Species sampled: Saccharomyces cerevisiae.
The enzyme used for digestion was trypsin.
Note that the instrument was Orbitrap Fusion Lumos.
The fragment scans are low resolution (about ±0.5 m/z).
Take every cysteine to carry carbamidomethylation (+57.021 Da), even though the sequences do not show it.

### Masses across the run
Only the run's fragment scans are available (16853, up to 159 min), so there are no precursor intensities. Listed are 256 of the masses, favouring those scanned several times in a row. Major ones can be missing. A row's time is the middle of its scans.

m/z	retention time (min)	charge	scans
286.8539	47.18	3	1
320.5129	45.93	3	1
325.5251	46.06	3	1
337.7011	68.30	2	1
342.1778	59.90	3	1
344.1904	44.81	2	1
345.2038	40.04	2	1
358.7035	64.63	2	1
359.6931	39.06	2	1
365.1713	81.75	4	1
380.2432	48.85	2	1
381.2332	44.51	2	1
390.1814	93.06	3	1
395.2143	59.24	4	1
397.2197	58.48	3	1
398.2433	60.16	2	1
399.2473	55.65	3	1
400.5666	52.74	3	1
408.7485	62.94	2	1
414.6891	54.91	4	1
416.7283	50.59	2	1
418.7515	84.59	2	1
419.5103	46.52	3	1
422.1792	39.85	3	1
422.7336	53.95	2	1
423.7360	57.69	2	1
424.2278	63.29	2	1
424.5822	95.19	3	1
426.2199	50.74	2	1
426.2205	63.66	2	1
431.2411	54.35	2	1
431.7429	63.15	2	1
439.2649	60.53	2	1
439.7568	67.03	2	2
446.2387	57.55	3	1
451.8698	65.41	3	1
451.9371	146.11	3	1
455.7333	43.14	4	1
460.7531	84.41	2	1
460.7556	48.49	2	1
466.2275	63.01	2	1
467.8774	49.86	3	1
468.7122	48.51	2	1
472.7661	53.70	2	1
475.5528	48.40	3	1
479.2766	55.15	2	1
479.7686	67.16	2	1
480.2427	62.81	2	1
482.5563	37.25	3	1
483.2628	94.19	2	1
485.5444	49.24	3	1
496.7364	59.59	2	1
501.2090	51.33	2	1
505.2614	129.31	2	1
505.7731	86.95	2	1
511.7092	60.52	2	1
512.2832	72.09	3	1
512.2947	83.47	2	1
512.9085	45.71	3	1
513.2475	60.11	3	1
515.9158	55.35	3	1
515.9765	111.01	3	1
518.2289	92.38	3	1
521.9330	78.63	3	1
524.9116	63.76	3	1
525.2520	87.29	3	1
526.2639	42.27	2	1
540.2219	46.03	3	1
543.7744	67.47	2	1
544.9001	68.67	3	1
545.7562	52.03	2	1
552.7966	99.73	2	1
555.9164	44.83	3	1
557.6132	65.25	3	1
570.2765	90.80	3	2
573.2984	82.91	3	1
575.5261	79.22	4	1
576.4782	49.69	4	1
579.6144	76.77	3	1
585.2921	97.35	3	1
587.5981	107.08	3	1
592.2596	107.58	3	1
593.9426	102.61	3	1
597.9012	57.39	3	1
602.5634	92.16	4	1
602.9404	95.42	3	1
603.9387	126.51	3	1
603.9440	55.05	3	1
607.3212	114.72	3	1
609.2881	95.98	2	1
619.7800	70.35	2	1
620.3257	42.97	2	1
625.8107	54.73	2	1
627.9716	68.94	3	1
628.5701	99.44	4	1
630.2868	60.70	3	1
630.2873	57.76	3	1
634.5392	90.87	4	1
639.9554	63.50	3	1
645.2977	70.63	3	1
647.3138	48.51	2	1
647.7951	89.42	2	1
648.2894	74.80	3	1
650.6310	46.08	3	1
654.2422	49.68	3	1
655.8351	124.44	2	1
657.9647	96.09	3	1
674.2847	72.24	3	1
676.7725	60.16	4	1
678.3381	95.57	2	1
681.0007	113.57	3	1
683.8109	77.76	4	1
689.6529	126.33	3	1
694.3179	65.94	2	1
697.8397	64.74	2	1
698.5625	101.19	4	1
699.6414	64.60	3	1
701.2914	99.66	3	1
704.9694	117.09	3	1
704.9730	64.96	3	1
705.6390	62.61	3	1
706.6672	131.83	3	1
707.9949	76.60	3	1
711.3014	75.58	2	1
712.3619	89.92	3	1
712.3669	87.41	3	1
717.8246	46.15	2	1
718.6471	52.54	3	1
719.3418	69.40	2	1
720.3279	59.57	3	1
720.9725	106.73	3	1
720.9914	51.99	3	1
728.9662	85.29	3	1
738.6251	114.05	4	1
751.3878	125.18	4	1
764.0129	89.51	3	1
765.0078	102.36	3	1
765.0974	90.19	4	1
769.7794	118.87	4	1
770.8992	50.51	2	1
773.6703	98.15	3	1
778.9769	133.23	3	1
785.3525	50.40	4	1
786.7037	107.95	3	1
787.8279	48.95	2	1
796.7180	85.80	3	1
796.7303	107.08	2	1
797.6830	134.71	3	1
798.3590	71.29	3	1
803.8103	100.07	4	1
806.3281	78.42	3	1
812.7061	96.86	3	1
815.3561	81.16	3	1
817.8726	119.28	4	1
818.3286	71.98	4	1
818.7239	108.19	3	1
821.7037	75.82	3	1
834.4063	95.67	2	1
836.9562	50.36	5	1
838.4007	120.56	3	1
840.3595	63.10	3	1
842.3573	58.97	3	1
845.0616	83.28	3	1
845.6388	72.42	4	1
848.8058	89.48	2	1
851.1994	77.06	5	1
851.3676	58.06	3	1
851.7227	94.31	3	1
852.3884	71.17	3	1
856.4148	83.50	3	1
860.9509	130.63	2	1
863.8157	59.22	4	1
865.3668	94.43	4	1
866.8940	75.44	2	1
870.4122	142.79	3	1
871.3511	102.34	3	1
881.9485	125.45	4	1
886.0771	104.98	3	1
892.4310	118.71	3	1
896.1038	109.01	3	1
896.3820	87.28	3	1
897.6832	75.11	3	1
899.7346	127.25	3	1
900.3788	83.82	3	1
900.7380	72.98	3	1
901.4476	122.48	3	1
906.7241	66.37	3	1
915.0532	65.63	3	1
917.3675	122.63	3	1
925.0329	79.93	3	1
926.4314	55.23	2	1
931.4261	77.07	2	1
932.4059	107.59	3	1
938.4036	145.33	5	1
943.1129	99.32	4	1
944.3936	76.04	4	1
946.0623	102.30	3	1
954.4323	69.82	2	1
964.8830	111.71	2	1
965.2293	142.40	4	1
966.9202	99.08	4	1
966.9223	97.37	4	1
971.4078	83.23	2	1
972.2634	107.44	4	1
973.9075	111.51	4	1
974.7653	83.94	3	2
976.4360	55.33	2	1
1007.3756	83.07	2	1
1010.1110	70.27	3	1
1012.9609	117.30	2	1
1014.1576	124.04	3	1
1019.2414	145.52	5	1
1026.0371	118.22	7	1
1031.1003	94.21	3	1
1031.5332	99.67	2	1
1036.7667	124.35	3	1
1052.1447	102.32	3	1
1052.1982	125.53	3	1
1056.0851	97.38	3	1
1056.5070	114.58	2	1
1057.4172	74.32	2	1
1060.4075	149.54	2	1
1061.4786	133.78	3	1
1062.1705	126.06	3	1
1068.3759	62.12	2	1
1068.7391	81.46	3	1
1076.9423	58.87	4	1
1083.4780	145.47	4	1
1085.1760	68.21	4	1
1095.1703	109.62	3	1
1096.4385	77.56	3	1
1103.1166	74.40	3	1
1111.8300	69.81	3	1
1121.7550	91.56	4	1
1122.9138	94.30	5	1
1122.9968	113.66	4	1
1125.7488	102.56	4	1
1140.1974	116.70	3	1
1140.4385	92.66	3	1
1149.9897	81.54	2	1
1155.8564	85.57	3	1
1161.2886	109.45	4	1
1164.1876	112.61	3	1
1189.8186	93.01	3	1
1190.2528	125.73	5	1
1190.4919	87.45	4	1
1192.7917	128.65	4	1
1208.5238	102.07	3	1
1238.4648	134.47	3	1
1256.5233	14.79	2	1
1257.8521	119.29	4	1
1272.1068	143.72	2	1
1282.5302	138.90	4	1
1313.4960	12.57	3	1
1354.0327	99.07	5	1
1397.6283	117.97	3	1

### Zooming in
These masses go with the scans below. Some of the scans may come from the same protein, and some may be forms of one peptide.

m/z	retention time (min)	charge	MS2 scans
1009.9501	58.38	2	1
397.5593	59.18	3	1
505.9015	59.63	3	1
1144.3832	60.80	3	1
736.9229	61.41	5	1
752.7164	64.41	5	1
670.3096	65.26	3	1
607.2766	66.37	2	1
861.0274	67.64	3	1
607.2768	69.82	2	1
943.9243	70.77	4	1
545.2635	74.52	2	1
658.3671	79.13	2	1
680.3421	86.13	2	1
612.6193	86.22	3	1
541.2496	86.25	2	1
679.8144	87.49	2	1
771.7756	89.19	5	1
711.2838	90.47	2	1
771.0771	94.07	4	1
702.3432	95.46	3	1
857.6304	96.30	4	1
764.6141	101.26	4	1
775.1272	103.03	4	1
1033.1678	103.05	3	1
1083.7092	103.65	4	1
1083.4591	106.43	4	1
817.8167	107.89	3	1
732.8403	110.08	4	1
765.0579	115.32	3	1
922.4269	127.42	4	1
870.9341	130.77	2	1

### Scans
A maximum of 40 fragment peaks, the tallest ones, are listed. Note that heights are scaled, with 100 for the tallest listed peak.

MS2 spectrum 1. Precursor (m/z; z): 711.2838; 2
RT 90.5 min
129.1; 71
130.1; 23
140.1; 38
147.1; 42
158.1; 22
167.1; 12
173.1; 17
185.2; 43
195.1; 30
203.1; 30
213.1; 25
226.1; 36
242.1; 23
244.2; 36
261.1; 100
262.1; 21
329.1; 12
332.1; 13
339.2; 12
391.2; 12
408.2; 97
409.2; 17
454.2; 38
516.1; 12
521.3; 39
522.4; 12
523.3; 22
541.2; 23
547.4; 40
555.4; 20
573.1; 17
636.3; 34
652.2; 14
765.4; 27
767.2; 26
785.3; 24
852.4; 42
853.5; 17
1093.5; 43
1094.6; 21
Assigned peaks: [(147.1, "y1+"), (261.1, "y2+"), (408.2, "y3+"), (521.3, "y4+"), (636.3, "y5+"), (765.4, "y6+"), (852.4, "y7+"), (129.1, "y1-H2O+"), (244.2, "y2-NH3+"), (391.2, "y3-NH3+"), (1093.5, "y10-H3PO4+"), (547.4, "y10-H3PO4++"), (213.1, "b2-H2O+"), (203.1, "a2+"), (409.2, "y3+ isotope"), (522.4, "y4+ isotope"), (853.5, "y7+ isotope"), (1094.6, "y10-H3PO4+ isotope")]
First choice: ETGS[Phospho]DSEDLFNK
Posterior probability: 85%
Alternative assignments: ET[Phospho]GSDSEDLFNK (confidence 10%)
Source protein: Histone promoter control protein 2 (HPC2, Q01448)

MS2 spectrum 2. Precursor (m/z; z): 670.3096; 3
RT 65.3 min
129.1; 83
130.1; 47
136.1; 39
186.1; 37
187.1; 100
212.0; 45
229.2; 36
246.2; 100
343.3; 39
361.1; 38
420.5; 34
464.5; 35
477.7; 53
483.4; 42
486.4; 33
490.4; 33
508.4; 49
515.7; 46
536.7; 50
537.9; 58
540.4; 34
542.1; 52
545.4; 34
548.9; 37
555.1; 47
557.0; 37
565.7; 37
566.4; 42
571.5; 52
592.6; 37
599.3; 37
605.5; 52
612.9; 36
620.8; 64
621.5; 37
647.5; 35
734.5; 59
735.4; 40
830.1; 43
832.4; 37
Assigned peaks: [(246.2, "y2+"), (361.1, "y3+"), (508.4, "y4+"), (612.9, "y11++"), (734.5, "y13++"), (542.1, "b5+"), (187.1, "a2+")]
First choice: DVNNVENDTNSGNKFDAR
Posterior probability: 80%
Source protein: Diphthine--ammonia ligase (DPH6, Q12429), if the peptide is right

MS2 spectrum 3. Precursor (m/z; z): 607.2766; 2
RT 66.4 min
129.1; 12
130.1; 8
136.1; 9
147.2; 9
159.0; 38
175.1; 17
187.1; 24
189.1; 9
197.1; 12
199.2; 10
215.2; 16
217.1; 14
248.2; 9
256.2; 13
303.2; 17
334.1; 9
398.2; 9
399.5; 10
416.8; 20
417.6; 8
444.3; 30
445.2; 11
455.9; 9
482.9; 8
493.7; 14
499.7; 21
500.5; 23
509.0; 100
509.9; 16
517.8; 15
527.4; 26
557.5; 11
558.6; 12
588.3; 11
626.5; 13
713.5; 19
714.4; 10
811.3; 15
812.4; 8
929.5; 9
Assigned peaks: [(147.2, "y1+"), (248.2, "y2+"), (444.3, "y4+"), (811.3, "y7+"), (187.1, "b2+"), (129.1, "y1-H2O+"), (527.4, "y5-H3PO4+"), (626.5, "y6-H3PO4+"), (713.5, "y7-H3PO4+"), (929.5, "y9-H3PO4+"), (256.2, "b3-H2O+"), (159.0, "a2+"), (445.2, "y4+ isotope"), (714.4, "y7-H3PO4+ isotope"), (812.4, "y7+ isotope")]
First choice: DASESVT[Phospho]PVTK
Posterior probability: 95%
Source protein: Phosphatidate cytidylyltransferase (CDS1, P38221)

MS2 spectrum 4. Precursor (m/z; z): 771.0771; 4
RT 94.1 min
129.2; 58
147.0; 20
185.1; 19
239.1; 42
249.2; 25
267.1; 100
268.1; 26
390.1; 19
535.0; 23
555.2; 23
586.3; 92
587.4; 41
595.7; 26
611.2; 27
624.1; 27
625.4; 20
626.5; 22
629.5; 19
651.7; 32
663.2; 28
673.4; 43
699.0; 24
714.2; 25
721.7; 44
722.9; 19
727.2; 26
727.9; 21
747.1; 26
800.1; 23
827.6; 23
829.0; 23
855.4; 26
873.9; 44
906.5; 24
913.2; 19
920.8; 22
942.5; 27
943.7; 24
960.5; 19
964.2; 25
Assigned peaks: [(147.0, "y1+"), (390.1, "y4+"), (586.3, "y6+"), (714.2, "y7+"), (827.6, "y8+"), (942.5, "y9+"), (267.1, "b2+"), (129.2, "y1-H2O+"), (873.9, "y23-H3PO4+++"), (626.5, "b10-H3PO4++"), (964.2, "b16-H3PO4++"), (239.1, "a2+"), (587.4, "y6+ isotope")]
First choice: HEPYS[Phospho]QRFGS[Phospho]DTDDDDIDLKPVEGGK at M+1
Posterior probability: 25%
Alternative assignments: HEPYS[Phospho]QRFGSDT[Phospho]DDDDIDLKPVEGGK at M+1 (confidence 15%); HEPYSQRFGS[Phospho]DT[Phospho]DDDDIDLKPVEGGK at M+1 (confidence 15%); HEPY[Phospho]SQRFGS[Phospho]DTDDDDIDLKPVEGGK at M+1 (confidence 15%)
Source protein: ATF/CREB activator 2 (CST6, P40535), if the peptide is right

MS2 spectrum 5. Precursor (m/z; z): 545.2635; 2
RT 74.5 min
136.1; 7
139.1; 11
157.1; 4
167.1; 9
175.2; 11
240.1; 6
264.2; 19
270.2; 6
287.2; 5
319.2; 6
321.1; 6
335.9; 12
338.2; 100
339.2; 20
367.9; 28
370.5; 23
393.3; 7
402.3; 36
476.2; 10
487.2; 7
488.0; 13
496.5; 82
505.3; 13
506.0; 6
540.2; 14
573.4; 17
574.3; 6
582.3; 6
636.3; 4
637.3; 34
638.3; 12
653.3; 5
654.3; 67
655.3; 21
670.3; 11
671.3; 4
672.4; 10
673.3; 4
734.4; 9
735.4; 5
Assigned peaks: [(175.2, "y1+"), (338.2, "y2+"), (540.2, "y4+"), (653.3, "y5+"), (270.2, "b2+"), (637.3, "b5+"), (157.1, "y1-H2O+"), (321.1, "y2-NH3+"), (636.3, "y5-NH3+"), (654.3, "b6-H3PO4+"), (734.4, "b6-H2O+"), (496.5, "precursor-H3PO4++"), (136.1, "imm. Y"), (638.3, "b5+ isotope"), (655.3, "b6-H3PO4+ isotope")]
First choice: RLS[Phospho]ISDYR
Posterior probability: 99%
Source protein: Zinc finger protein YER130C (YER130C, P39959)

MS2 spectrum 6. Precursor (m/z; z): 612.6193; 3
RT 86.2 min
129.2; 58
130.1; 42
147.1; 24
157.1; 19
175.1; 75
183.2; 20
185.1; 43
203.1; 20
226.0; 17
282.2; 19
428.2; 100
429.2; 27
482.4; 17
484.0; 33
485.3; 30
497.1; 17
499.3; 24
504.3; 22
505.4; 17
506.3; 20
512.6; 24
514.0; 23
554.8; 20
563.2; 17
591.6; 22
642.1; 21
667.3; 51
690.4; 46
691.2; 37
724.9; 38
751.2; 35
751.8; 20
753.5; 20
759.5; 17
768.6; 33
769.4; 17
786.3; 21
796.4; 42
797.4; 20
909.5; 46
Assigned peaks: [(175.1, "y1+"), (504.3, "y4+"), (667.3, "y5+"), (796.4, "y6+"), (909.5, "y7+"), (591.6, "y10++"), (642.1, "y11++"), (428.2, "y11+++"), (690.4, "y12++"), (203.1, "b2+"), (157.1, "y1-H2O+"), (724.9, "y13-H3PO4++"), (768.6, "y14-H3PO4++"), (185.1, "b2-H2O+"), (563.2, "y9++ or y15-H2O+++"), (797.4, "y6+ isotope")]
First choice: MASS[Phospho]PTGSKLEYSLER
Posterior probability: 90%
Alternative assignments: MAS[Phospho]SPTGSKLEYSLER (confidence 5%)
Source protein: Serine/threonine-protein kinase PSK1 (PSK1, P31374)

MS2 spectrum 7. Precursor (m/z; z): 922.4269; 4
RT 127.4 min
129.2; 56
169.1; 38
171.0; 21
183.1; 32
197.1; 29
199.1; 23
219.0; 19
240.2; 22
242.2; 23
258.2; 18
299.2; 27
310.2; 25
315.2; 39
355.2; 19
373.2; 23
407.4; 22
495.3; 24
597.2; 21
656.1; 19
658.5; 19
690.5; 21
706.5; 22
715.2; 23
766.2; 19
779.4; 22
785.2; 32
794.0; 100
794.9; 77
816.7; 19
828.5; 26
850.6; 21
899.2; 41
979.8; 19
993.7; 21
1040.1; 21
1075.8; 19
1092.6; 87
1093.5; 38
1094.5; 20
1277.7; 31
Assigned peaks: [(219.0, "y4++"), (779.4, "y8+"), (1092.6, "y11+"), (1277.7, "y13+"), (794.0, "y16++"), (850.6, "y17++"), (899.2, "y18++"), (828.5, "y25+++"), (258.2, "b2+"), (129.2, "y1-H2O+"), (240.2, "b2-H2O+"), (407.4, "b8-H3PO4++"), (1093.5, "y11+ isotope")]
First choice: EKSNS[Phospho]PTSFFDGSASST[Phospho]PIPVLGKPTDATGNTTSK
Posterior probability: 20%
Alternative assignments: EKSNS[Phospho]PTSFFDGSAS[Phospho]STPIPVLGKPTDATGNTTSK (confidence 10%); EKSNS[Phospho]PTSFFDGSASS[Phospho]TPIPVLGKPTDATGNTTSK (confidence 10%); EKSNS[Phospho]PTSFFDGS[Phospho]ASSTPIPVLGKPTDATGNTTSK (confidence 10%)
Source protein: Nucleoporin NUP1 (NUP1, P20676), if the peptide is right

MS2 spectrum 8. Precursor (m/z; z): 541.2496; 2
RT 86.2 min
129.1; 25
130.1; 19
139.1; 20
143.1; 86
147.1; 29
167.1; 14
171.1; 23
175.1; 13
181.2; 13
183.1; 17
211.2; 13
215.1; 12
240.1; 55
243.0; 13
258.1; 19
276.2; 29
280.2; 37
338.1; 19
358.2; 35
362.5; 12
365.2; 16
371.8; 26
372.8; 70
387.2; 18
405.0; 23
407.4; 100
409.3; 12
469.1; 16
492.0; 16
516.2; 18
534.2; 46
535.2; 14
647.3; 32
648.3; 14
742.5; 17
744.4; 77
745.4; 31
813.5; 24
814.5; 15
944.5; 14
Assigned peaks: [(147.1, "y1+"), (276.2, "y2+"), (534.2, "y4+"), (647.3, "y5+"), (744.4, "y6+"), (372.8, "y6++"), (171.1, "b2+"), (338.1, "b3+"), (129.1, "y1-H2O+"), (258.1, "y2-H2O+"), (387.2, "y3-H2O+"), (516.2, "y4-H2O+"), (813.5, "y7-H3PO4+"), (407.4, "y7-H3PO4++"), (240.1, "b3-H3PO4+"), (143.1, "a2+"), (535.2, "y4+ isotope"), (648.3, "y5+ isotope"), (745.4, "y6+ isotope"), (814.5, "y7-H3PO4+ isotope")]
First choice: GLS[Phospho]PLEEEK
Posterior probability: 99%
Source protein: Serine/threonine-protein kinase PSK1 (PSK1, P31374)

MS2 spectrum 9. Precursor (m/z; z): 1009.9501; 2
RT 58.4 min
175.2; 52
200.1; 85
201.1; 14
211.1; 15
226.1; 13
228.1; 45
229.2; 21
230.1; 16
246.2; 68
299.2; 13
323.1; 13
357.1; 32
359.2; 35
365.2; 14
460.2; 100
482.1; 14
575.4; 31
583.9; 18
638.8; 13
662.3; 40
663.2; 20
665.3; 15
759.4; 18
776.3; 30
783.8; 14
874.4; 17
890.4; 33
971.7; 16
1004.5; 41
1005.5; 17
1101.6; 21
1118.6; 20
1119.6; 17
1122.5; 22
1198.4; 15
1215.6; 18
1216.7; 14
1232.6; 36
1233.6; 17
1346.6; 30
Assigned peaks: [(175.2, "y1+"), (246.2, "y2+"), (359.2, "y3+"), (460.2, "y4+"), (575.4, "y5+"), (662.3, "y6+"), (776.3, "y7+"), (890.4, "y8+"), (1004.5, "y9+"), (1118.6, "y10+"), (1232.6, "y11+"), (1346.6, "y12+"), (228.1, "b2+"), (357.1, "b3+"), (211.1, "b2-NH3+"), (200.1, "a2+"), (759.4, "a7+ or y7-NH3+"), (1101.6, "y10-NH3+ or a10+"), (1215.6, "y11-NH3+ or a11+"), (663.2, "y6+ isotope"), (1005.5, "y9+ isotope"), (1119.6, "y10+ isotope"), (1233.6, "y11+ isotope")]
First choice: NLENDSNNNNNNSDTIAR
Posterior probability: 99%
Source protein: F-box protein DAS1 (DAS1, P47005)

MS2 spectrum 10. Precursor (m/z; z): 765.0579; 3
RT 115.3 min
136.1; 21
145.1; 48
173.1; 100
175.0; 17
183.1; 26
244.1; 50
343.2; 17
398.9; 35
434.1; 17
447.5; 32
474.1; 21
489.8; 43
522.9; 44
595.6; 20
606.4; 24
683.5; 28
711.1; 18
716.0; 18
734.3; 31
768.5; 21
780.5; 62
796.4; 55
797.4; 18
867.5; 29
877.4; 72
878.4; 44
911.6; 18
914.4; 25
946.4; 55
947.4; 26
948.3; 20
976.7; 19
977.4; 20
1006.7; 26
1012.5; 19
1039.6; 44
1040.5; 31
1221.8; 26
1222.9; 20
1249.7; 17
Assigned peaks: [(780.5, "y7+"), (947.4, "y8+"), (522.9, "y9++"), (977.4, "y17++"), (173.1, "b2+"), (244.1, "b3+"), (911.6, "b9+"), (1039.6, "b10+"), (1249.7, "b12+"), (946.4, "y9-H3PO4+"), (145.1, "a2+"), (474.1, "y8++ or y9-H3PO4++"), (1040.5, "b10+ isotope")]
First choice: TAAPGRFPLQPLPS[Phospho]PSSTFNK
Posterior probability: 60%
Alternative assignments: TAAPGRFPLQPLPSPSST[Phospho]FNK (confidence 20%); TAAPGRFPLQPLPSPSS[Phospho]TFNK (confidence 10%); TAAPGRFPLQPLPSPS[Phospho]STFNK (confidence 10%)
Source protein: Triacylglycerol lipase 5 (TGL5, Q12043)

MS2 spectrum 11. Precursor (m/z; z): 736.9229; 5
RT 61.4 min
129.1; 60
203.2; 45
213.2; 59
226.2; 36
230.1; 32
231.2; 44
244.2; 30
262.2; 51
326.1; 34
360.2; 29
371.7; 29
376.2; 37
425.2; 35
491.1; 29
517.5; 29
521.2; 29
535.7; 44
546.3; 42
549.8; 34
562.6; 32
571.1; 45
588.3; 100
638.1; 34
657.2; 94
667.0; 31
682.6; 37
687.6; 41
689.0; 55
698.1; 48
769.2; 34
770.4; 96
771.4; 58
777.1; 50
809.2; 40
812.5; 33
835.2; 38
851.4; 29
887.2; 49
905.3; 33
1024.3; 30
Assigned peaks: [(262.2, "y2+"), (376.2, "y3+"), (491.1, "y4+"), (588.3, "y5+"), (905.3, "y8+"), (517.5, "y9++"), (203.2, "b2+"), (657.2, "b6+"), (770.4, "b7+"), (129.1, "y1-H2O+"), (851.4, "b8-H2O+"), (689.0, "y18+++ or y12++"), (771.4, "b7+ isotope")]
First choice: SDNKPDIVEEETEENKEDDSNNDKESTPDNDK at M+1
Posterior probability: 90%
Source protein: Serine/threonine-protein kinase HRK1 (HRK1, Q08732)

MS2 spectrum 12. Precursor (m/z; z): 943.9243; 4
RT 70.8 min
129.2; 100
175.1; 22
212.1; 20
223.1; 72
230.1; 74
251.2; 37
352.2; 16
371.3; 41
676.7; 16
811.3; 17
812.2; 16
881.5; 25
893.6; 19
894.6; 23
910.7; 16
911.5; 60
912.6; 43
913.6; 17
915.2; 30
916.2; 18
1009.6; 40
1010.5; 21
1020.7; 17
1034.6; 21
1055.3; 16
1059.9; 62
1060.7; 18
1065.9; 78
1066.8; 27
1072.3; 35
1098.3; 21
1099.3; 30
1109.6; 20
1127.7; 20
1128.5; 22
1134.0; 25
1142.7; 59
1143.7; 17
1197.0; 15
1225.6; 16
Assigned peaks: [(175.1, "y1+"), (371.3, "y3+"), (1009.6, "y9+"), (1225.6, "y11+"), (811.3, "y15++"), (1065.9, "y29+++"), (1098.3, "y30+++"), (251.2, "b2+"), (352.2, "b3+"), (1109.6, "b10+"), (911.5, "y9-H3PO4+"), (1127.7, "y11-H3PO4+"), (676.7, "y13-H3PO4++"), (223.1, "a2+"), (912.6, "y9-H3PO4+ isotope"), (1010.5, "y9+ isotope")]
First choice: SYTKPTSTENRNGDENQLDGDSHSEPSLSSS[Phospho]PVR at M+1
Posterior probability: 60%
Alternative assignments: SYTKPTSTENRNGDENQLDGDSHSEPSLSS[Phospho]SPVR at M+1 (confidence 15%); SYTKPTSTENRNGDENQLDGDSHSEPSLS[Phospho]SSPVR at M+1 (confidence 10%)
Source protein: Serine/threonine-protein kinase PSK1 (PSK1, P31374)

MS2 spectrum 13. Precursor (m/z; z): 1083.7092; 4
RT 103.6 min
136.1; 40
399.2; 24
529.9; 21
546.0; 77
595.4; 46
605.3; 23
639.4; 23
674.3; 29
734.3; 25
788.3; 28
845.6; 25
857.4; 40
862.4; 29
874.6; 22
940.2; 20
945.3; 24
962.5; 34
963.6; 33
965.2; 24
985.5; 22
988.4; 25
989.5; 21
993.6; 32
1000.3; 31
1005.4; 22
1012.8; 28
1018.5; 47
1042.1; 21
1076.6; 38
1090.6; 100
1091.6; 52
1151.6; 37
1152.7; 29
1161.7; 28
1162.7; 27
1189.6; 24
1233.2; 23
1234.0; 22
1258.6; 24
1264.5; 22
Assigned peaks: [(605.3, "y6+"), (857.4, "y8+"), (988.4, "y9+"), (1151.6, "y10+"), (1264.5, "y11+"), (862.4, "y23+++"), (399.2, "b4+"), (674.3, "b6+"), (788.3, "b7+"), (962.5, "b9+"), (1076.6, "b10+"), (1189.6, "b11+"), (595.4, "b11++"), (874.6, "b15++"), (1258.6, "b12-H2O+"), (1233.2, "b22++ or y22-H2O++"), (136.1, "imm. Y"), (1152.7, "y10+ isotope")]
First choice: RNGAFQNSSNLSY[Phospho]NNTGISDDENDEEDIYMHDVNSASK at M+1
Posterior probability: 35%
Alternative assignments: RNGAFQNSSNLSYNNTGIS[Phospho]DDENDEEDIYMHDVNSASK at M+1 (confidence 25%); RNGAFQNSSNLS[Phospho]YNNTGISDDENDEEDIYMHDVNSASK at M+1 (confidence 15%); RNGAFQNSSNLSYNNT[Phospho]GISDDENDEEDIYMHDVNSASK at M+1 (confidence 15%)
Source protein: Exosome complex component RRP4 (RRP4, P38792)

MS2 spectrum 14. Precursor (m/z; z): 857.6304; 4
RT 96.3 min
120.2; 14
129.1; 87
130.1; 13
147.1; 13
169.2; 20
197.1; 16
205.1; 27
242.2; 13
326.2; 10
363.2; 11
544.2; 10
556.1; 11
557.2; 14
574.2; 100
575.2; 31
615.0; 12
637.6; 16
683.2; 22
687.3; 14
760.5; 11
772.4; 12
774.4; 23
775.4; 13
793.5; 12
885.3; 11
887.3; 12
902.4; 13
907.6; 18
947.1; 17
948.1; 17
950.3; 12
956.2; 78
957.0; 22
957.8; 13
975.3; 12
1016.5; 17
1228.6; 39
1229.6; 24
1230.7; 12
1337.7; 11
Assigned peaks: [(147.1, "y1+"), (363.2, "y3+"), (574.2, "y5+"), (687.3, "y6+"), (774.4, "y7+"), (902.4, "y8+"), (1016.5, "y9+"), (1228.6, "y11+"), (615.0, "y11++"), (793.5, "y15++"), (907.6, "y17++"), (956.2, "y18++"), (637.6, "y18+++"), (205.1, "b2+"), (129.1, "y1-H2O+"), (557.2, "y5-NH3+"), (950.3, "b17++ or b9-H3PO4+"), (575.2, "y5+ isotope"), (775.4, "y7+ isotope"), (1229.6, "y11+ isotope")]
First choice: FGS[Phospho]DTDDDDIDLKPVEGGKDPDNQSLPNSEK
Posterior probability: 45%
Alternative assignments: FGSDT[Phospho]DDDDIDLKPVEGGKDPDNQSLPNSEK (confidence 40%)
Source protein: ATF/CREB activator 2 (CST6, P40535)

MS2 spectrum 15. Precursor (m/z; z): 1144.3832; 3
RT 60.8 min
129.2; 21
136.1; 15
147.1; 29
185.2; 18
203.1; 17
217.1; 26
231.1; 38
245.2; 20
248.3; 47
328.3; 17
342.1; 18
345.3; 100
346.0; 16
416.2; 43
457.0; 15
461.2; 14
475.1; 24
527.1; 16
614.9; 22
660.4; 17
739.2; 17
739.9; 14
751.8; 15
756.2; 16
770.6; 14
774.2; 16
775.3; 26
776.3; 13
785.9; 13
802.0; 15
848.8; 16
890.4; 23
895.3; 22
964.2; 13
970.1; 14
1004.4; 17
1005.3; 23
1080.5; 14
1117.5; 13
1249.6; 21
Assigned peaks: [(147.1, "y1+"), (248.3, "y2+"), (345.3, "y3+"), (416.2, "y4+"), (660.4, "y6+"), (775.3, "y7+"), (890.4, "y8+"), (1005.3, "y9+"), (1249.6, "y11+"), (245.2, "b2+"), (774.2, "b7+"), (129.2, "y1-H2O+"), (231.1, "y2-NH3+"), (328.3, "y3-NH3+"), (1117.5, "y10-NH3+"), (756.2, "b7-H2O+"), (217.1, "a2+"), (776.3, "y7+ isotope")]
First choice: DEGDNKDEDDDEDDDDDDDDEDDDDEAPTK
Posterior probability: 90%
Source protein: Transcription elongation factor SPT5 (SPT5, P27692)

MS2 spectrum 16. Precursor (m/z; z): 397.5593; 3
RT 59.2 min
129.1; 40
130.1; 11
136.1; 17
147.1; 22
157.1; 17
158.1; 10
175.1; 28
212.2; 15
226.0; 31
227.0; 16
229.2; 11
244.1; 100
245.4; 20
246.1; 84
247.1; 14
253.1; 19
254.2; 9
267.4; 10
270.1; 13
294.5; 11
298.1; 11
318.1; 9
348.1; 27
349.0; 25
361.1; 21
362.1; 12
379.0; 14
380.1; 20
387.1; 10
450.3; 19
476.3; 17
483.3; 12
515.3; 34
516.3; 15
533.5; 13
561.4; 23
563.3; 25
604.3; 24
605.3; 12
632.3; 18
Assigned peaks: [(147.1, "y1+"), (244.1, "y2+"), (380.1, "y7++"), (270.1, "b2+"), (561.4, "b4+"), (632.3, "b5+"), (129.1, "y1-H2O+"), (226.0, "y2-H2O+"), (253.1, "b2-NH3+"), (136.1, "imm. Y")]
First choice: IRYQALSDPK
Posterior probability: 99%
Source protein: ATP-dependent molecular chaperone HSC82 (HSC82, P15108)

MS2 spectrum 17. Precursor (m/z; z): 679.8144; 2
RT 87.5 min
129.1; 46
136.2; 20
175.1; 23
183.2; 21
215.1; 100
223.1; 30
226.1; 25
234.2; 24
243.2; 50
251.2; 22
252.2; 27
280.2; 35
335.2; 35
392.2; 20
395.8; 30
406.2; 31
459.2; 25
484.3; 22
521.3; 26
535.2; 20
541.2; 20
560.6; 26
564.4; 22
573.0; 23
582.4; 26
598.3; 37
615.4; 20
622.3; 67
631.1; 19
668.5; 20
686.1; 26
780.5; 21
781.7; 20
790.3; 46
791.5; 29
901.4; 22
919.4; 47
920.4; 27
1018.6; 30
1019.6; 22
Assigned peaks: [(234.2, "y2+"), (335.2, "y3+"), (406.2, "y4+"), (521.3, "y5+"), (622.3, "y6+"), (615.4, "y11++"), (243.2, "b2+"), (129.1, "y1-H2O+"), (790.3, "y8-H3PO4+"), (395.8, "y8-H3PO4++"), (919.4, "y9-H3PO4+"), (1018.6, "y10-H3PO4+"), (226.1, "b2-NH3+"), (215.1, "a2+"), (631.1, "precursor-H3PO4++"), (791.5, "y8-H3PO4+ isotope"), (920.4, "y9-H3PO4+ isotope"), (1019.6, "y10-H3PO4+ isotope")]
First choice: EIVES[Phospho]VTDATSK
Posterior probability: 99%
Source protein: Phosphatidate cytidylyltransferase (CDS1, P38221)

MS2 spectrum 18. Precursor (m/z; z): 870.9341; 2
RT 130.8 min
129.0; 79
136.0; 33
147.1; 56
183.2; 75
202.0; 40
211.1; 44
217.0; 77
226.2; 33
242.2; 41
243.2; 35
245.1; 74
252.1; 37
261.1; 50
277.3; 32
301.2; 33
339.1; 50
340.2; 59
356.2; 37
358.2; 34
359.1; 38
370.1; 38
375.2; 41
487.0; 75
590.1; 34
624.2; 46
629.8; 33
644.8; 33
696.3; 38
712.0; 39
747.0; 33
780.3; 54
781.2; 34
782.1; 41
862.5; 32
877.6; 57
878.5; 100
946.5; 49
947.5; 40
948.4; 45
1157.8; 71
Assigned peaks: [(147.1, "y1+"), (261.1, "y2+"), (780.3, "y7+"), (1157.8, "y10+"), (245.1, "b2+"), (358.2, "b3+"), (696.3, "b6+"), (129.0, "y1-H2O+"), (946.5, "y9-H3PO4+"), (340.2, "b3-H2O+"), (217.0, "a2+"), (781.2, "y7+ isotope")]
First choice: FPLQPLPS[Phospho]PSSTFNK at M+1
Posterior probability: 75%
Alternative assignments: FPLQPLPSPSS[Phospho]TFNK at M+1 (confidence 5%)
Source protein: Triacylglycerol lipase 5 (TGL5, Q12043), if the peptide is right

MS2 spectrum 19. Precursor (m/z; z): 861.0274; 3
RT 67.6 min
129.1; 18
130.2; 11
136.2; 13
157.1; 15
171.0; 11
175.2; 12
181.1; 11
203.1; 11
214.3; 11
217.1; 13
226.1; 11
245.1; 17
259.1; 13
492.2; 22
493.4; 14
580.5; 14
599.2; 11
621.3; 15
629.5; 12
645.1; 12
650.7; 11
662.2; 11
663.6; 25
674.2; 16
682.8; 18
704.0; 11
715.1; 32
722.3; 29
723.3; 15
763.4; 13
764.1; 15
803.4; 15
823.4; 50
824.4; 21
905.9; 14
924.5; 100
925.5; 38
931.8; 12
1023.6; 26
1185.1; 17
Assigned peaks: [(175.2, "y1+"), (203.1, "y3++"), (492.2, "y4+"), (621.3, "y5+"), (722.3, "y6+"), (823.4, "y7+"), (924.5, "y8+"), (1023.6, "y9+"), (245.1, "b2+"), (662.2, "b6+"), (650.7, "b11++"), (157.1, "y1-H2O+"), (674.2, "b13-H3PO4++"), (931.8, "b18-H3PO4++"), (217.1, "a2+"), (645.1, "b6-NH3+ or b12-H3PO4++"), (723.3, "y6+ isotope"), (824.4, "y7+ isotope"), (925.5, "y8+ isotope")]
First choice: DENTSDKDT[Phospho]VDSGNVTTTESTER
Posterior probability: 50%
Alternative assignments: DENTSDKDTVDS[Phospho]GNVTTTESTER (confidence 20%); DENTS[Phospho]DKDTVDSGNVTTTESTER (confidence 15%); DENT[Phospho]SDKDTVDSGNVTTTESTER (confidence 10%)
Source protein: Transcription elongation factor SPT5 (SPT5, P27692)

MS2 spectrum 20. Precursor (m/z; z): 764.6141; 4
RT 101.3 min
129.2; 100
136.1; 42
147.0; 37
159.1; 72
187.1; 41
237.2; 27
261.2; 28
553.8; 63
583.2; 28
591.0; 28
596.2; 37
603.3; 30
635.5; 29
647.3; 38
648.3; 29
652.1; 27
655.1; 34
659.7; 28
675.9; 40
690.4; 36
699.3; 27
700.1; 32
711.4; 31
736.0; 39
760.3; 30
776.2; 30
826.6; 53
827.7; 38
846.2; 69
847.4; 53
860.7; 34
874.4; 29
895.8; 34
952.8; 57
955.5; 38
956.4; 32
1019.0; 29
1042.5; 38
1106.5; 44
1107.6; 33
Assigned peaks: [(147.0, "y1+"), (261.2, "y2+"), (711.4, "y6+"), (826.6, "y7+"), (955.5, "y8+"), (1106.5, "b9+"), (553.8, "b9++"), (129.2, "y1-H2O+"), (583.2, "y15-H2O+++"), (635.5, "a6+"), (874.4, "y15-NH3++ or y15-H2O++"), (760.3, "precursor-H2O++++"), (1107.6, "b9+ isotope")]
First choice: KVFSSNLSY[Phospho]ANHLEESDVEDTLHVNK
Posterior probability: 55%
Alternative assignments: KVFSSNLSYANHLEES[Phospho]DVEDTLHVNK (confidence 15%); KVFSSNLS[Phospho]YANHLEESDVEDTLHVNK (confidence 10%); KVFS[Phospho]SNLSYANHLEESDVEDTLHVNK (confidence 5%)
Source protein: Nucleoporin NUP1 (NUP1, P20676)

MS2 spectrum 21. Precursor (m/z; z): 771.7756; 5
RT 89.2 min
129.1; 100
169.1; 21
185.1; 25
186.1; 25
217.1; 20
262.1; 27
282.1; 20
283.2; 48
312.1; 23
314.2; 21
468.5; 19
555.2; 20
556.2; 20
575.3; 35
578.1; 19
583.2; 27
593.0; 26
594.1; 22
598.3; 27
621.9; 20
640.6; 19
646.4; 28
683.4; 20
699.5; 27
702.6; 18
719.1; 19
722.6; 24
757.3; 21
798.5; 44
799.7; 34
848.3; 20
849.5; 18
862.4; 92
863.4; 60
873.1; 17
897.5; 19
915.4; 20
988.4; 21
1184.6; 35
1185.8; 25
Assigned peaks: [(262.1, "y2+"), (575.3, "y5+"), (646.4, "y6+"), (988.4, "y9+"), (1184.6, "y11+"), (593.0, "y11++"), (217.1, "b2+"), (719.1, "b19+++"), (129.1, "y1-H2O+"), (757.3, "y7-NH3+"), (915.4, "b8-H3PO4+"), (848.3, "b15++ or b23+++"), (1185.8, "y11+ isotope")]
First choice: SEEERKSS[Phospho]PISNEAAKPSFSFPGKPVDVQAPTDDK
Posterior probability: 55%
Alternative assignments: SEEERKS[Phospho]SPISNEAAKPSFSFPGKPVDVQAPTDDK (confidence 15%); SEEERKSSPIS[Phospho]NEAAKPSFSFPGKPVDVQAPTDDK (confidence 10%)
Source protein: Nucleoporin NUP1 (NUP1, P20676)

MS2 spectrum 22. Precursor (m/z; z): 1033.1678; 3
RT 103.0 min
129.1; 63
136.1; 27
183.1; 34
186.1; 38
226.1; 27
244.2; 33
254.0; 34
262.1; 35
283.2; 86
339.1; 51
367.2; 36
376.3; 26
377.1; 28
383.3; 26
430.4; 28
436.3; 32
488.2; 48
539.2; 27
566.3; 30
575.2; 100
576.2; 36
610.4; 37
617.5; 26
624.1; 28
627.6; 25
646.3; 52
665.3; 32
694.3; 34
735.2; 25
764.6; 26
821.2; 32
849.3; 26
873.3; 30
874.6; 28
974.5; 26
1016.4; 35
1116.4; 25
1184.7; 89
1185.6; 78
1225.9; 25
Assigned peaks: [(262.1, "y2+"), (377.1, "y3+"), (575.2, "y5+"), (646.3, "y6+"), (873.3, "y8+"), (1184.7, "y11+"), (1016.4, "y19++"), (1116.4, "y21++"), (1225.9, "b23++"), (129.1, "y1-H2O+"), (254.0, "b3-H3PO4+"), (367.2, "b4-H3PO4+"), (849.3, "b8-NH3+ or y24+++"), (576.2, "y5+ isotope"), (1185.6, "y11+ isotope")]
First choice: SS[Phospho]PISNEAAKPSFSFPGKPVDVQAPTDDK at M+1
Posterior probability: 55%
Alternative assignments: S[Phospho]SPISNEAAKPSFSFPGKPVDVQAPTDDK at M+1 (confidence 20%); SSPIS[Phospho]NEAAKPSFSFPGKPVDVQAPTDDK at M+1 (confidence 10%)
Source protein: Nucleoporin NUP1 (NUP1, P20676)

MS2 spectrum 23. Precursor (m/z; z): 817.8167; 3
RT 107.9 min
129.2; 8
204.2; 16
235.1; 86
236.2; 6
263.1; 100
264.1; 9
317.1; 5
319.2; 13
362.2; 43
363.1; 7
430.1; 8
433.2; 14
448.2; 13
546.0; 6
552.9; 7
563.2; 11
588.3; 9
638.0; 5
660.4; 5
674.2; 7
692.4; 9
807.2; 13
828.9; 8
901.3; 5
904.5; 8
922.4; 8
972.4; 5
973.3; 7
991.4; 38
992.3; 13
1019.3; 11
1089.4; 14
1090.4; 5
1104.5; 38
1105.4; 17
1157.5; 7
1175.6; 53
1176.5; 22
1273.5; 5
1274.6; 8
Assigned peaks: [(317.1, "y3+"), (588.3, "y6+"), (1175.6, "y23++"), (674.2, "b13++")]
First choice: TRVSKGMLFGVVAISFGLVATAVK
Posterior probability: 90%
Source protein: Vacuolar protein sorting-associated protein 64 (VPS64, Q03944)

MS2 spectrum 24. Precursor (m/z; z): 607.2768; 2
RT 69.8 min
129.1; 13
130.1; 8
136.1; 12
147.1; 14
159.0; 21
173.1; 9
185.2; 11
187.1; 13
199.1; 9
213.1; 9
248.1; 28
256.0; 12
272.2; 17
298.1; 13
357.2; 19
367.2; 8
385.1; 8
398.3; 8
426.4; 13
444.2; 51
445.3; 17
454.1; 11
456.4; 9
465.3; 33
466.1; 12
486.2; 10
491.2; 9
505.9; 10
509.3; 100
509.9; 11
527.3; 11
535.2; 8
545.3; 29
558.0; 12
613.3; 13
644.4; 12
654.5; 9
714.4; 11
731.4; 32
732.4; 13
The same precursor as scan 3, but 3 min later. A modification may sit on another residue here, which would move the fragments between the two sites. The peaks in common include that scan's b2+, y1+, y2+ and y4+.
Assigned peaks: [(147.1, "y1+"), (248.1, "y2+"), (444.2, "y4+"), (545.3, "y5+"), (644.4, "y6+"), (731.4, "y7+"), (187.1, "b2+"), (129.1, "y1-H2O+"), (527.3, "y5-H2O+"), (714.4, "y7-NH3+"), (465.3, "y9-H3PO4++"), (256.0, "b3-H3PO4+"), (385.1, "b4-H3PO4+"), (159.0, "a2+"), (445.3, "y4+ isotope"), (732.4, "y7+ isotope")]
First choice: DAS[Phospho]ESVTPVTK
Posterior probability: 98%
Source protein: Phosphatidate cytidylyltransferase (CDS1, P38221)

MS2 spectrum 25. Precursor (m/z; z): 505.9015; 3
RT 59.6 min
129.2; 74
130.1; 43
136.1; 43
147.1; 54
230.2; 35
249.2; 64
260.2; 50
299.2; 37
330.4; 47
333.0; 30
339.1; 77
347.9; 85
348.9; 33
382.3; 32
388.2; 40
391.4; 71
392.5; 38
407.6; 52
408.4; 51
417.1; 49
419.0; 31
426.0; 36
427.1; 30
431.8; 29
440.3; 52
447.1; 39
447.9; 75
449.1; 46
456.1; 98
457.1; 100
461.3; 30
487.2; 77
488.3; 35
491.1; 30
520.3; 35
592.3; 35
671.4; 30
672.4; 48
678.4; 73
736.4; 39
Assigned peaks: [(147.1, "y1+"), (260.2, "y2+"), (391.4, "y3+"), (520.3, "y4+"), (678.4, "y6+"), (388.2, "y7++"), (230.2, "b2+"), (487.2, "b4+"), (129.2, "y1-H2O+")]
First choice: KTQESS[Phospho]PSAEMIK
Posterior probability: 50%
Alternative assignments: KTQES[Phospho]SPSAEMIK (confidence 45%)
Source protein: ATP-dependent helicase ULS1 (ULS1, Q08562)

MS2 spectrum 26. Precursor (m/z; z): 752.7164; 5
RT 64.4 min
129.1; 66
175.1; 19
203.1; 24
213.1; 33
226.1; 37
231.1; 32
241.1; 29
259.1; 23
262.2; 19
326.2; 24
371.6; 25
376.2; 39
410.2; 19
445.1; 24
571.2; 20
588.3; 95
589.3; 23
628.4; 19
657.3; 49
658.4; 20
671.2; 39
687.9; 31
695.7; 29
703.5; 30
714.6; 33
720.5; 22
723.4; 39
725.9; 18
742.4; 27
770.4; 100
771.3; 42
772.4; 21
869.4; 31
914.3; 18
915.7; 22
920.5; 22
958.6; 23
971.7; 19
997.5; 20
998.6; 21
Assigned peaks: [(262.2, "y2+"), (376.2, "y3+"), (588.3, "y5+"), (997.5, "y25+++"), (203.1, "b2+"), (445.1, "b4+"), (657.3, "b6+"), (770.4, "b7+"), (869.4, "b8+"), (998.6, "b9+"), (129.1, "y1-H2O+"), (571.2, "y5-NH3+"), (723.4, "y13-H3PO4++"), (920.5, "b16-H2O++"), (175.1, "a2+"), (589.3, "y5+ isotope"), (658.4, "b6+ isotope"), (771.3, "b7+ isotope")]
First choice: SDNKPDIVEEETEENKEDDSNNDKEST[Phospho]PDNDK
Posterior probability: 65%
Alternative assignments: SDNKPDIVEEETEENKEDDSNNDKES[Phospho]TPDNDK (confidence 15%); SDNKPDIVEEETEENKEDDS[Phospho]NNDKESTPDNDK (confidence 5%)
Source protein: Serine/threonine-protein kinase HRK1 (HRK1, Q08732)

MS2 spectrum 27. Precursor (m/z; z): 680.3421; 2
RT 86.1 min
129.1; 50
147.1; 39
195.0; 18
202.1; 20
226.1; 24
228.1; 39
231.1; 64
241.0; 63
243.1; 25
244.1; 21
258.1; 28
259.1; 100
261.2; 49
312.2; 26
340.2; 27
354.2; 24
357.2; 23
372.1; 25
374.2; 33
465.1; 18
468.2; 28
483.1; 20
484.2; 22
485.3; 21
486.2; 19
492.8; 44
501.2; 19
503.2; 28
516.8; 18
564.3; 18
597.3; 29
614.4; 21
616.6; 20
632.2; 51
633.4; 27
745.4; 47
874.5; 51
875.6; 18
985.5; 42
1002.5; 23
Assigned peaks: [(147.1, "y1+"), (261.2, "y2+"), (374.2, "y3+"), (503.2, "y4+"), (632.2, "y5+"), (745.4, "y6+"), (874.5, "y7+"), (1002.5, "y8+"), (259.1, "b2+"), (486.2, "b4+"), (129.1, "y1-H2O+"), (243.1, "y2-H2O+"), (357.2, "y3-NH3+"), (614.4, "y5-H2O+"), (241.0, "b2-H2O+"), (340.2, "b3-H2O+"), (468.2, "b4-H2O+"), (597.3, "b5-H2O+"), (231.1, "a2+"), (875.6, "y7+ isotope")]
First choice: EEVQELEELNK
Posterior probability: 55%
Alternative assignments: EEVQEIEELNK (confidence 45%)
Source protein: ATP-dependent molecular chaperone HSC82 (HSC82, P15108) (or a close relative)

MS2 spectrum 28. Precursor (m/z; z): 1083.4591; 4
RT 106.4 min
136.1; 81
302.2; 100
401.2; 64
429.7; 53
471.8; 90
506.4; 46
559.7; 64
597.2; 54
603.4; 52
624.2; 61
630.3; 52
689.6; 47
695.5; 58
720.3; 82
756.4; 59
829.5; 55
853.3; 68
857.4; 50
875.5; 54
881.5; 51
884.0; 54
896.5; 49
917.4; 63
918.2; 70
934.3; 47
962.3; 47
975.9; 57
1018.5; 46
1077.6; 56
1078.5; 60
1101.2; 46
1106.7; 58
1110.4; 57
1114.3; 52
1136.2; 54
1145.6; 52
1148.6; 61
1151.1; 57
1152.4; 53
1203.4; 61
Assigned peaks: [(506.4, "y5+"), (720.3, "y7+"), (857.4, "y8+"), (875.5, "b8+"), (962.3, "b9+"), (136.1, "imm. Y")]
First choice: RNGAFQNSSNLSY[Phospho]NNTGISDDENDEEDIYMHDVNSASK
Posterior probability: 25%
Alternative assignments: RNGAFQNSSNLSYNNTGIS[Phospho]DDENDEEDIYMHDVNSASK (confidence 10%); RNGAFQNSSNLS[Phospho]YNNTGISDDENDEEDIYMHDVNSASK (confidence 5%); RNGAFQNSSNLSYNNTGISDDENDEEDIY[Phospho]MHDVNSASK (confidence 5%)
Source protein: Exosome complex component RRP4 (RRP4, P38792), if the peptide is right

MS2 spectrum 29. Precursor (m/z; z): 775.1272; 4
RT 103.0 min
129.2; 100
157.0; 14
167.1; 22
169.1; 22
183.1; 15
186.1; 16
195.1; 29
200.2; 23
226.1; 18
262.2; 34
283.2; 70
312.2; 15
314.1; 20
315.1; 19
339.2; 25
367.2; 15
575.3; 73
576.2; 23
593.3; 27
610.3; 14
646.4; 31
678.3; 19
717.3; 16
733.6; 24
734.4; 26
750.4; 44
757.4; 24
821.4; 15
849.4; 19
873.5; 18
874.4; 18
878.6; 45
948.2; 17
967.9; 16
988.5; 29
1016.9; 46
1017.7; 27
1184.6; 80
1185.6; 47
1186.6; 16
Assigned peaks: [(262.2, "y2+"), (575.3, "y5+"), (646.4, "y6+"), (873.5, "y8+"), (988.5, "y9+"), (1184.6, "y11+"), (967.9, "y18++"), (1016.9, "y19++"), (678.3, "y19+++"), (878.6, "y25+++"), (129.2, "y1-H2O+"), (757.4, "y7-NH3+"), (157.0, "b2-H3PO4+"), (367.2, "b4-H3PO4+"), (849.4, "y24+++ or b8-NH3+"), (948.2, "b18-H2O++ or y27+++"), (750.4, "precursor-H3PO4++++"), (576.2, "y5+ isotope"), (1185.6, "y11+ isotope")]
First choice: SS[Phospho]PISNEAAKPSFSFPGKPVDVQAPTDDK at M+1
Posterior probability: 70%
Alternative assignments: S[Phospho]SPISNEAAKPSFSFPGKPVDVQAPTDDK at M+1 (confidence 15%)
Source protein: Nucleoporin NUP1 (NUP1, P20676)

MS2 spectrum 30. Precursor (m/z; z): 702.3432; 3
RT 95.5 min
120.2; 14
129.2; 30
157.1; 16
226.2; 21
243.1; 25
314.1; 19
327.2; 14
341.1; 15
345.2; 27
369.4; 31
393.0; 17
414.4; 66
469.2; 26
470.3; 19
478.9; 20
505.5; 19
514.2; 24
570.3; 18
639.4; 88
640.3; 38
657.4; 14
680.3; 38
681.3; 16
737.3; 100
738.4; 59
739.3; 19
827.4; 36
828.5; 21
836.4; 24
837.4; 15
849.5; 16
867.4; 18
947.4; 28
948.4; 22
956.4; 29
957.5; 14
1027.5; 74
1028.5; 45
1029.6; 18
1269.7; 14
Assigned peaks: [(345.2, "y3+"), (737.3, "y6+"), (369.4, "y6++"), (836.4, "y7+"), (226.2, "b2+"), (469.2, "b4+"), (680.3, "b6+"), (341.1, "b6++"), (827.4, "b7+"), (414.4, "b7++"), (956.4, "b8+"), (478.9, "b8++"), (1027.5, "b9+"), (514.2, "b9++"), (1269.7, "b11+"), (129.2, "y1-H2O+"), (327.2, "y3-H2O+"), (639.4, "y6-H3PO4+"), (947.4, "y8-H2O+"), (867.4, "y15-H2O++ or y8-H3PO4+"), (120.2, "imm. F"), (681.3, "b6+ isotope"), (738.4, "y6+ isotope"), (828.5, "b7+ isotope"), (837.4, "y7+ isotope"), (957.5, "b8+ isotope"), (1028.5, "b9+ isotope")]
First choice: KPQDPNFEAIEVPQS[Phospho]PTK
Posterior probability: 95%
Source protein: Minichromosome maintenance protein 10 (MCM10, P32354)

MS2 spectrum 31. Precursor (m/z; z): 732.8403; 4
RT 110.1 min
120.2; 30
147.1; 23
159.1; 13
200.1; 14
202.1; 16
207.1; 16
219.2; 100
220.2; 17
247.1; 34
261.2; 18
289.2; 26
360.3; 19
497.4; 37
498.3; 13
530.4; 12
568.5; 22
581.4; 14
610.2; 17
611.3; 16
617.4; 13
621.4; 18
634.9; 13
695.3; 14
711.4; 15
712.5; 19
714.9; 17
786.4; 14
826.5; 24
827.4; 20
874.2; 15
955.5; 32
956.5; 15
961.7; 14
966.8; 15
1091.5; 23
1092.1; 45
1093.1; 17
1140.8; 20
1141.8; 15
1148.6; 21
Assigned peaks: [(147.1, "y1+"), (261.2, "y2+"), (360.3, "y3+"), (497.4, "y4+"), (610.2, "y5+"), (711.4, "y6+"), (826.5, "y7+"), (955.5, "y8+"), (1140.8, "y19++"), (247.1, "b2+"), (874.2, "y15-H3PO4++"), (1091.5, "y19-H3PO4++"), (219.2, "a2+"), (120.2, "imm. F"), (498.3, "y4+ isotope"), (956.5, "y8+ isotope")]
First choice: VFSSNLSYANHLEES[Phospho]DVEDTLHVNK at M+1
Posterior probability: 55%
Alternative assignments: VFSSNLS[Phospho]YANHLEESDVEDTLHVNK at M+1 (confidence 20%); VFS[Phospho]SNLSYANHLEESDVEDTLHVNK at M+1 (confidence 10%); VFSS[Phospho]NLSYANHLEESDVEDTLHVNK at M+1 (confidence 5%)
Source protein: Nucleoporin NUP1 (NUP1, P20676)

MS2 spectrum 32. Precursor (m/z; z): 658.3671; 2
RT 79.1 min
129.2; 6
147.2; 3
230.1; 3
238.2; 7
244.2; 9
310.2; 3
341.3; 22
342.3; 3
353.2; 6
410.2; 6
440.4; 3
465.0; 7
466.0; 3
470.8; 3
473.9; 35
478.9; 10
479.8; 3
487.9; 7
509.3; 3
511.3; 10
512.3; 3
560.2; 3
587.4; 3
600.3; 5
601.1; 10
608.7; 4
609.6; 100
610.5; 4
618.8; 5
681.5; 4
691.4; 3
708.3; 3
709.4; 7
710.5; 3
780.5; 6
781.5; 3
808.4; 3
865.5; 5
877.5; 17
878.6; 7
Assigned peaks: [(147.2, "y1+"), (244.2, "y2+"), (708.3, "y6+"), (473.9, "y9++"), (440.4, "b4+"), (511.3, "b5+"), (709.4, "b7+"), (808.4, "b8+"), (410.2, "y4-H3PO4+"), (509.3, "y5-H3PO4+"), (877.5, "b9-H3PO4+"), (487.9, "b10-H3PO4++"), (681.5, "a7+"), (341.3, "y3+ or a3+"), (609.6, "precursor-H3PO4++"), (512.3, "b5+ isotope"), (710.5, "b7+ isotope"), (878.6, "b9-H3PO4+ isotope")]
First choice: RLVAAPTVS[Phospho]PPK
Posterior probability: 99%
Source protein: Histone promoter control protein 2 (HPC2, Q01448)

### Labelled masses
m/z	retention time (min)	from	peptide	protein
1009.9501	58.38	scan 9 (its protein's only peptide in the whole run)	NLENDSNNNNNNSDTIAR	DAS1 (rests on one peptide)
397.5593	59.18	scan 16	IRYQALSDPK	HSC82
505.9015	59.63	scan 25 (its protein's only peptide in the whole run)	KTQESS[Phospho]PSAEMIK (site uncertain)	ULS1 (rests on one peptide)
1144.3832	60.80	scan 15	DEGDNKDEDDDEDDDDDDDDEDDDDEAPTK	SPT5
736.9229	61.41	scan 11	SDNKPDIVEEETEENKEDDSNNDKESTPDNDK at M+1	HRK1
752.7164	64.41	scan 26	SDNKPDIVEEETEENKEDDSNNDKEST[Phospho]PDNDK (site uncertain)	HRK1
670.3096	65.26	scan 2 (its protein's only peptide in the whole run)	DVNNVENDTNSGNKFDAR (uncertain)	DPH6, if the peptide is right (rests on one peptide)
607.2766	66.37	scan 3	DASESVT[Phospho]PVTK	CDS1
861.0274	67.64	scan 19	DENTSDKDT[Phospho]VDSGNVTTTESTER (site uncertain)	SPT5
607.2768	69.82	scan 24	DAS[Phospho]ESVTPVTK	CDS1
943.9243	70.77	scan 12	SYTKPTSTENRNGDENQLDGDSHSEPSLSSS[Phospho]PVR at M+1 (site uncertain)	PSK1
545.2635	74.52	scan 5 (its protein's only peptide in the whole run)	RLS[Phospho]ISDYR	YER130C (rests on one peptide)
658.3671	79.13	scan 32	RLVAAPTVS[Phospho]PPK	HPC2
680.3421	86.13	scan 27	EEVQELEELNK (I or L uncertain)	HSC82 (or a close relative)
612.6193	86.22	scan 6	MASS[Phospho]PTGSKLEYSLER (site uncertain)	PSK1
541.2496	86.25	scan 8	GLS[Phospho]PLEEEK	PSK1
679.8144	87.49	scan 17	EIVES[Phospho]VTDATSK	CDS1
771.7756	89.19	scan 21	SEEERKSS[Phospho]PISNEAAKPSFSFPGKPVDVQAPTDDK (site uncertain)	NUP1
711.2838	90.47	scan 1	ETGS[Phospho]DSEDLFNK (site uncertain)	HPC2
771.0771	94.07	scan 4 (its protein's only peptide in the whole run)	HEPYS[Phospho]QRFGS[Phospho]DTDDDDIDLKPVEGGK at M+1 (only a guess)	CST6, if the peptide is right (rests on one peptide)
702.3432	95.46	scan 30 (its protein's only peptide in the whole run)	KPQDPNFEAIEVPQS[Phospho]PTK	MCM10 (rests on one peptide)
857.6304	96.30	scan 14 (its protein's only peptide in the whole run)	FGS[Phospho]DTDDDDIDLKPVEGGKDPDNQSLPNSEK (site uncertain)	CST6 (rests on one peptide)
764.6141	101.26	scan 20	KVFSSNLSY[Phospho]ANHLEESDVEDTLHVNK (site uncertain)	NUP1
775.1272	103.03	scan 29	SS[Phospho]PISNEAAKPSFSFPGKPVDVQAPTDDK at M+1 (site uncertain)	NUP1
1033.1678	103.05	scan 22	SS[Phospho]PISNEAAKPSFSFPGKPVDVQAPTDDK at M+1 (site uncertain)	NUP1
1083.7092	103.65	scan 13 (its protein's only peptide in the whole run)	RNGAFQNSSNLSY[Phospho]NNTGISDDENDEEDIYMHDVNSASK at M+1 (site uncertain)	RRP4 (rests on one peptide)
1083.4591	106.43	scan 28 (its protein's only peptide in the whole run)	RNGAFQNSSNLSY[Phospho]NNTGISDDENDEEDIYMHDVNSASK (only a guess)	RRP4, if the peptide is right (rests on one peptide)
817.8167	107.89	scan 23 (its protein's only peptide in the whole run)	TRVSKGMLFGVVAISFGLVATAVK	VPS64 (rests on one peptide)
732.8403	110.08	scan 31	VFSSNLSYANHLEES[Phospho]DVEDTLHVNK at M+1 (site uncertain)	NUP1
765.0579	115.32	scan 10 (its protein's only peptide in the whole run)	TAAPGRFPLQPLPS[Phospho]PSSTFNK (site uncertain)	TGL5 (rests on one peptide)
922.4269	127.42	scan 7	EKSNS[Phospho]PTSFFDGSASST[Phospho]PIPVLGKPTDATGNTTSK (only a guess)	NUP1, if the peptide is right
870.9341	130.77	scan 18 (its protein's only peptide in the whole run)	FPLQPLPS[Phospho]PSSTFNK at M+1 (uncertain)	TGL5, if the peptide is right (rests on one peptide)

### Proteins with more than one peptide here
- Scans 1 and 32: 2 peptides of Histone promoter control protein 2 (HPC2, Q01448). These scans cover residues 44-55 and 427-438 of its 625 residues.
- Scans 3, 17 and 24: 2 peptides of Phosphatidate cytidylyltransferase (CDS1, P38221). These scans cover residues 15-26 and 38-48 of its 457 residues.
- Scans 6, 8 and 12: 3 peptides of Serine/threonine-protein kinase PSK1 (PSK1, P31374). These scans cover residues 605-620, 626-659 and 1033-1041 of its 1356 residues.
- Scans 15 and 19: 2 peptides of Transcription elongation factor SPT5 (SPT5, P27692). These scans cover residues 32-54 and 142-171 of its 1063 residues.
- Scans 16 and 27: 2 peptides of ATP-dependent molecular chaperone HSC82 (HSC82, P15108). These scans cover residues 45-54 and 258-268 of its 705 residues. 1 of the peptides could also come from a close relative.
- Scans 20, 21, 22, 29 and 31: 4 peptides of Nucleoporin NUP1 (NUP1, P20676). These scans cover residues 39-64 and 596-630 of its 1076 residues. Scan 7 may belong here too.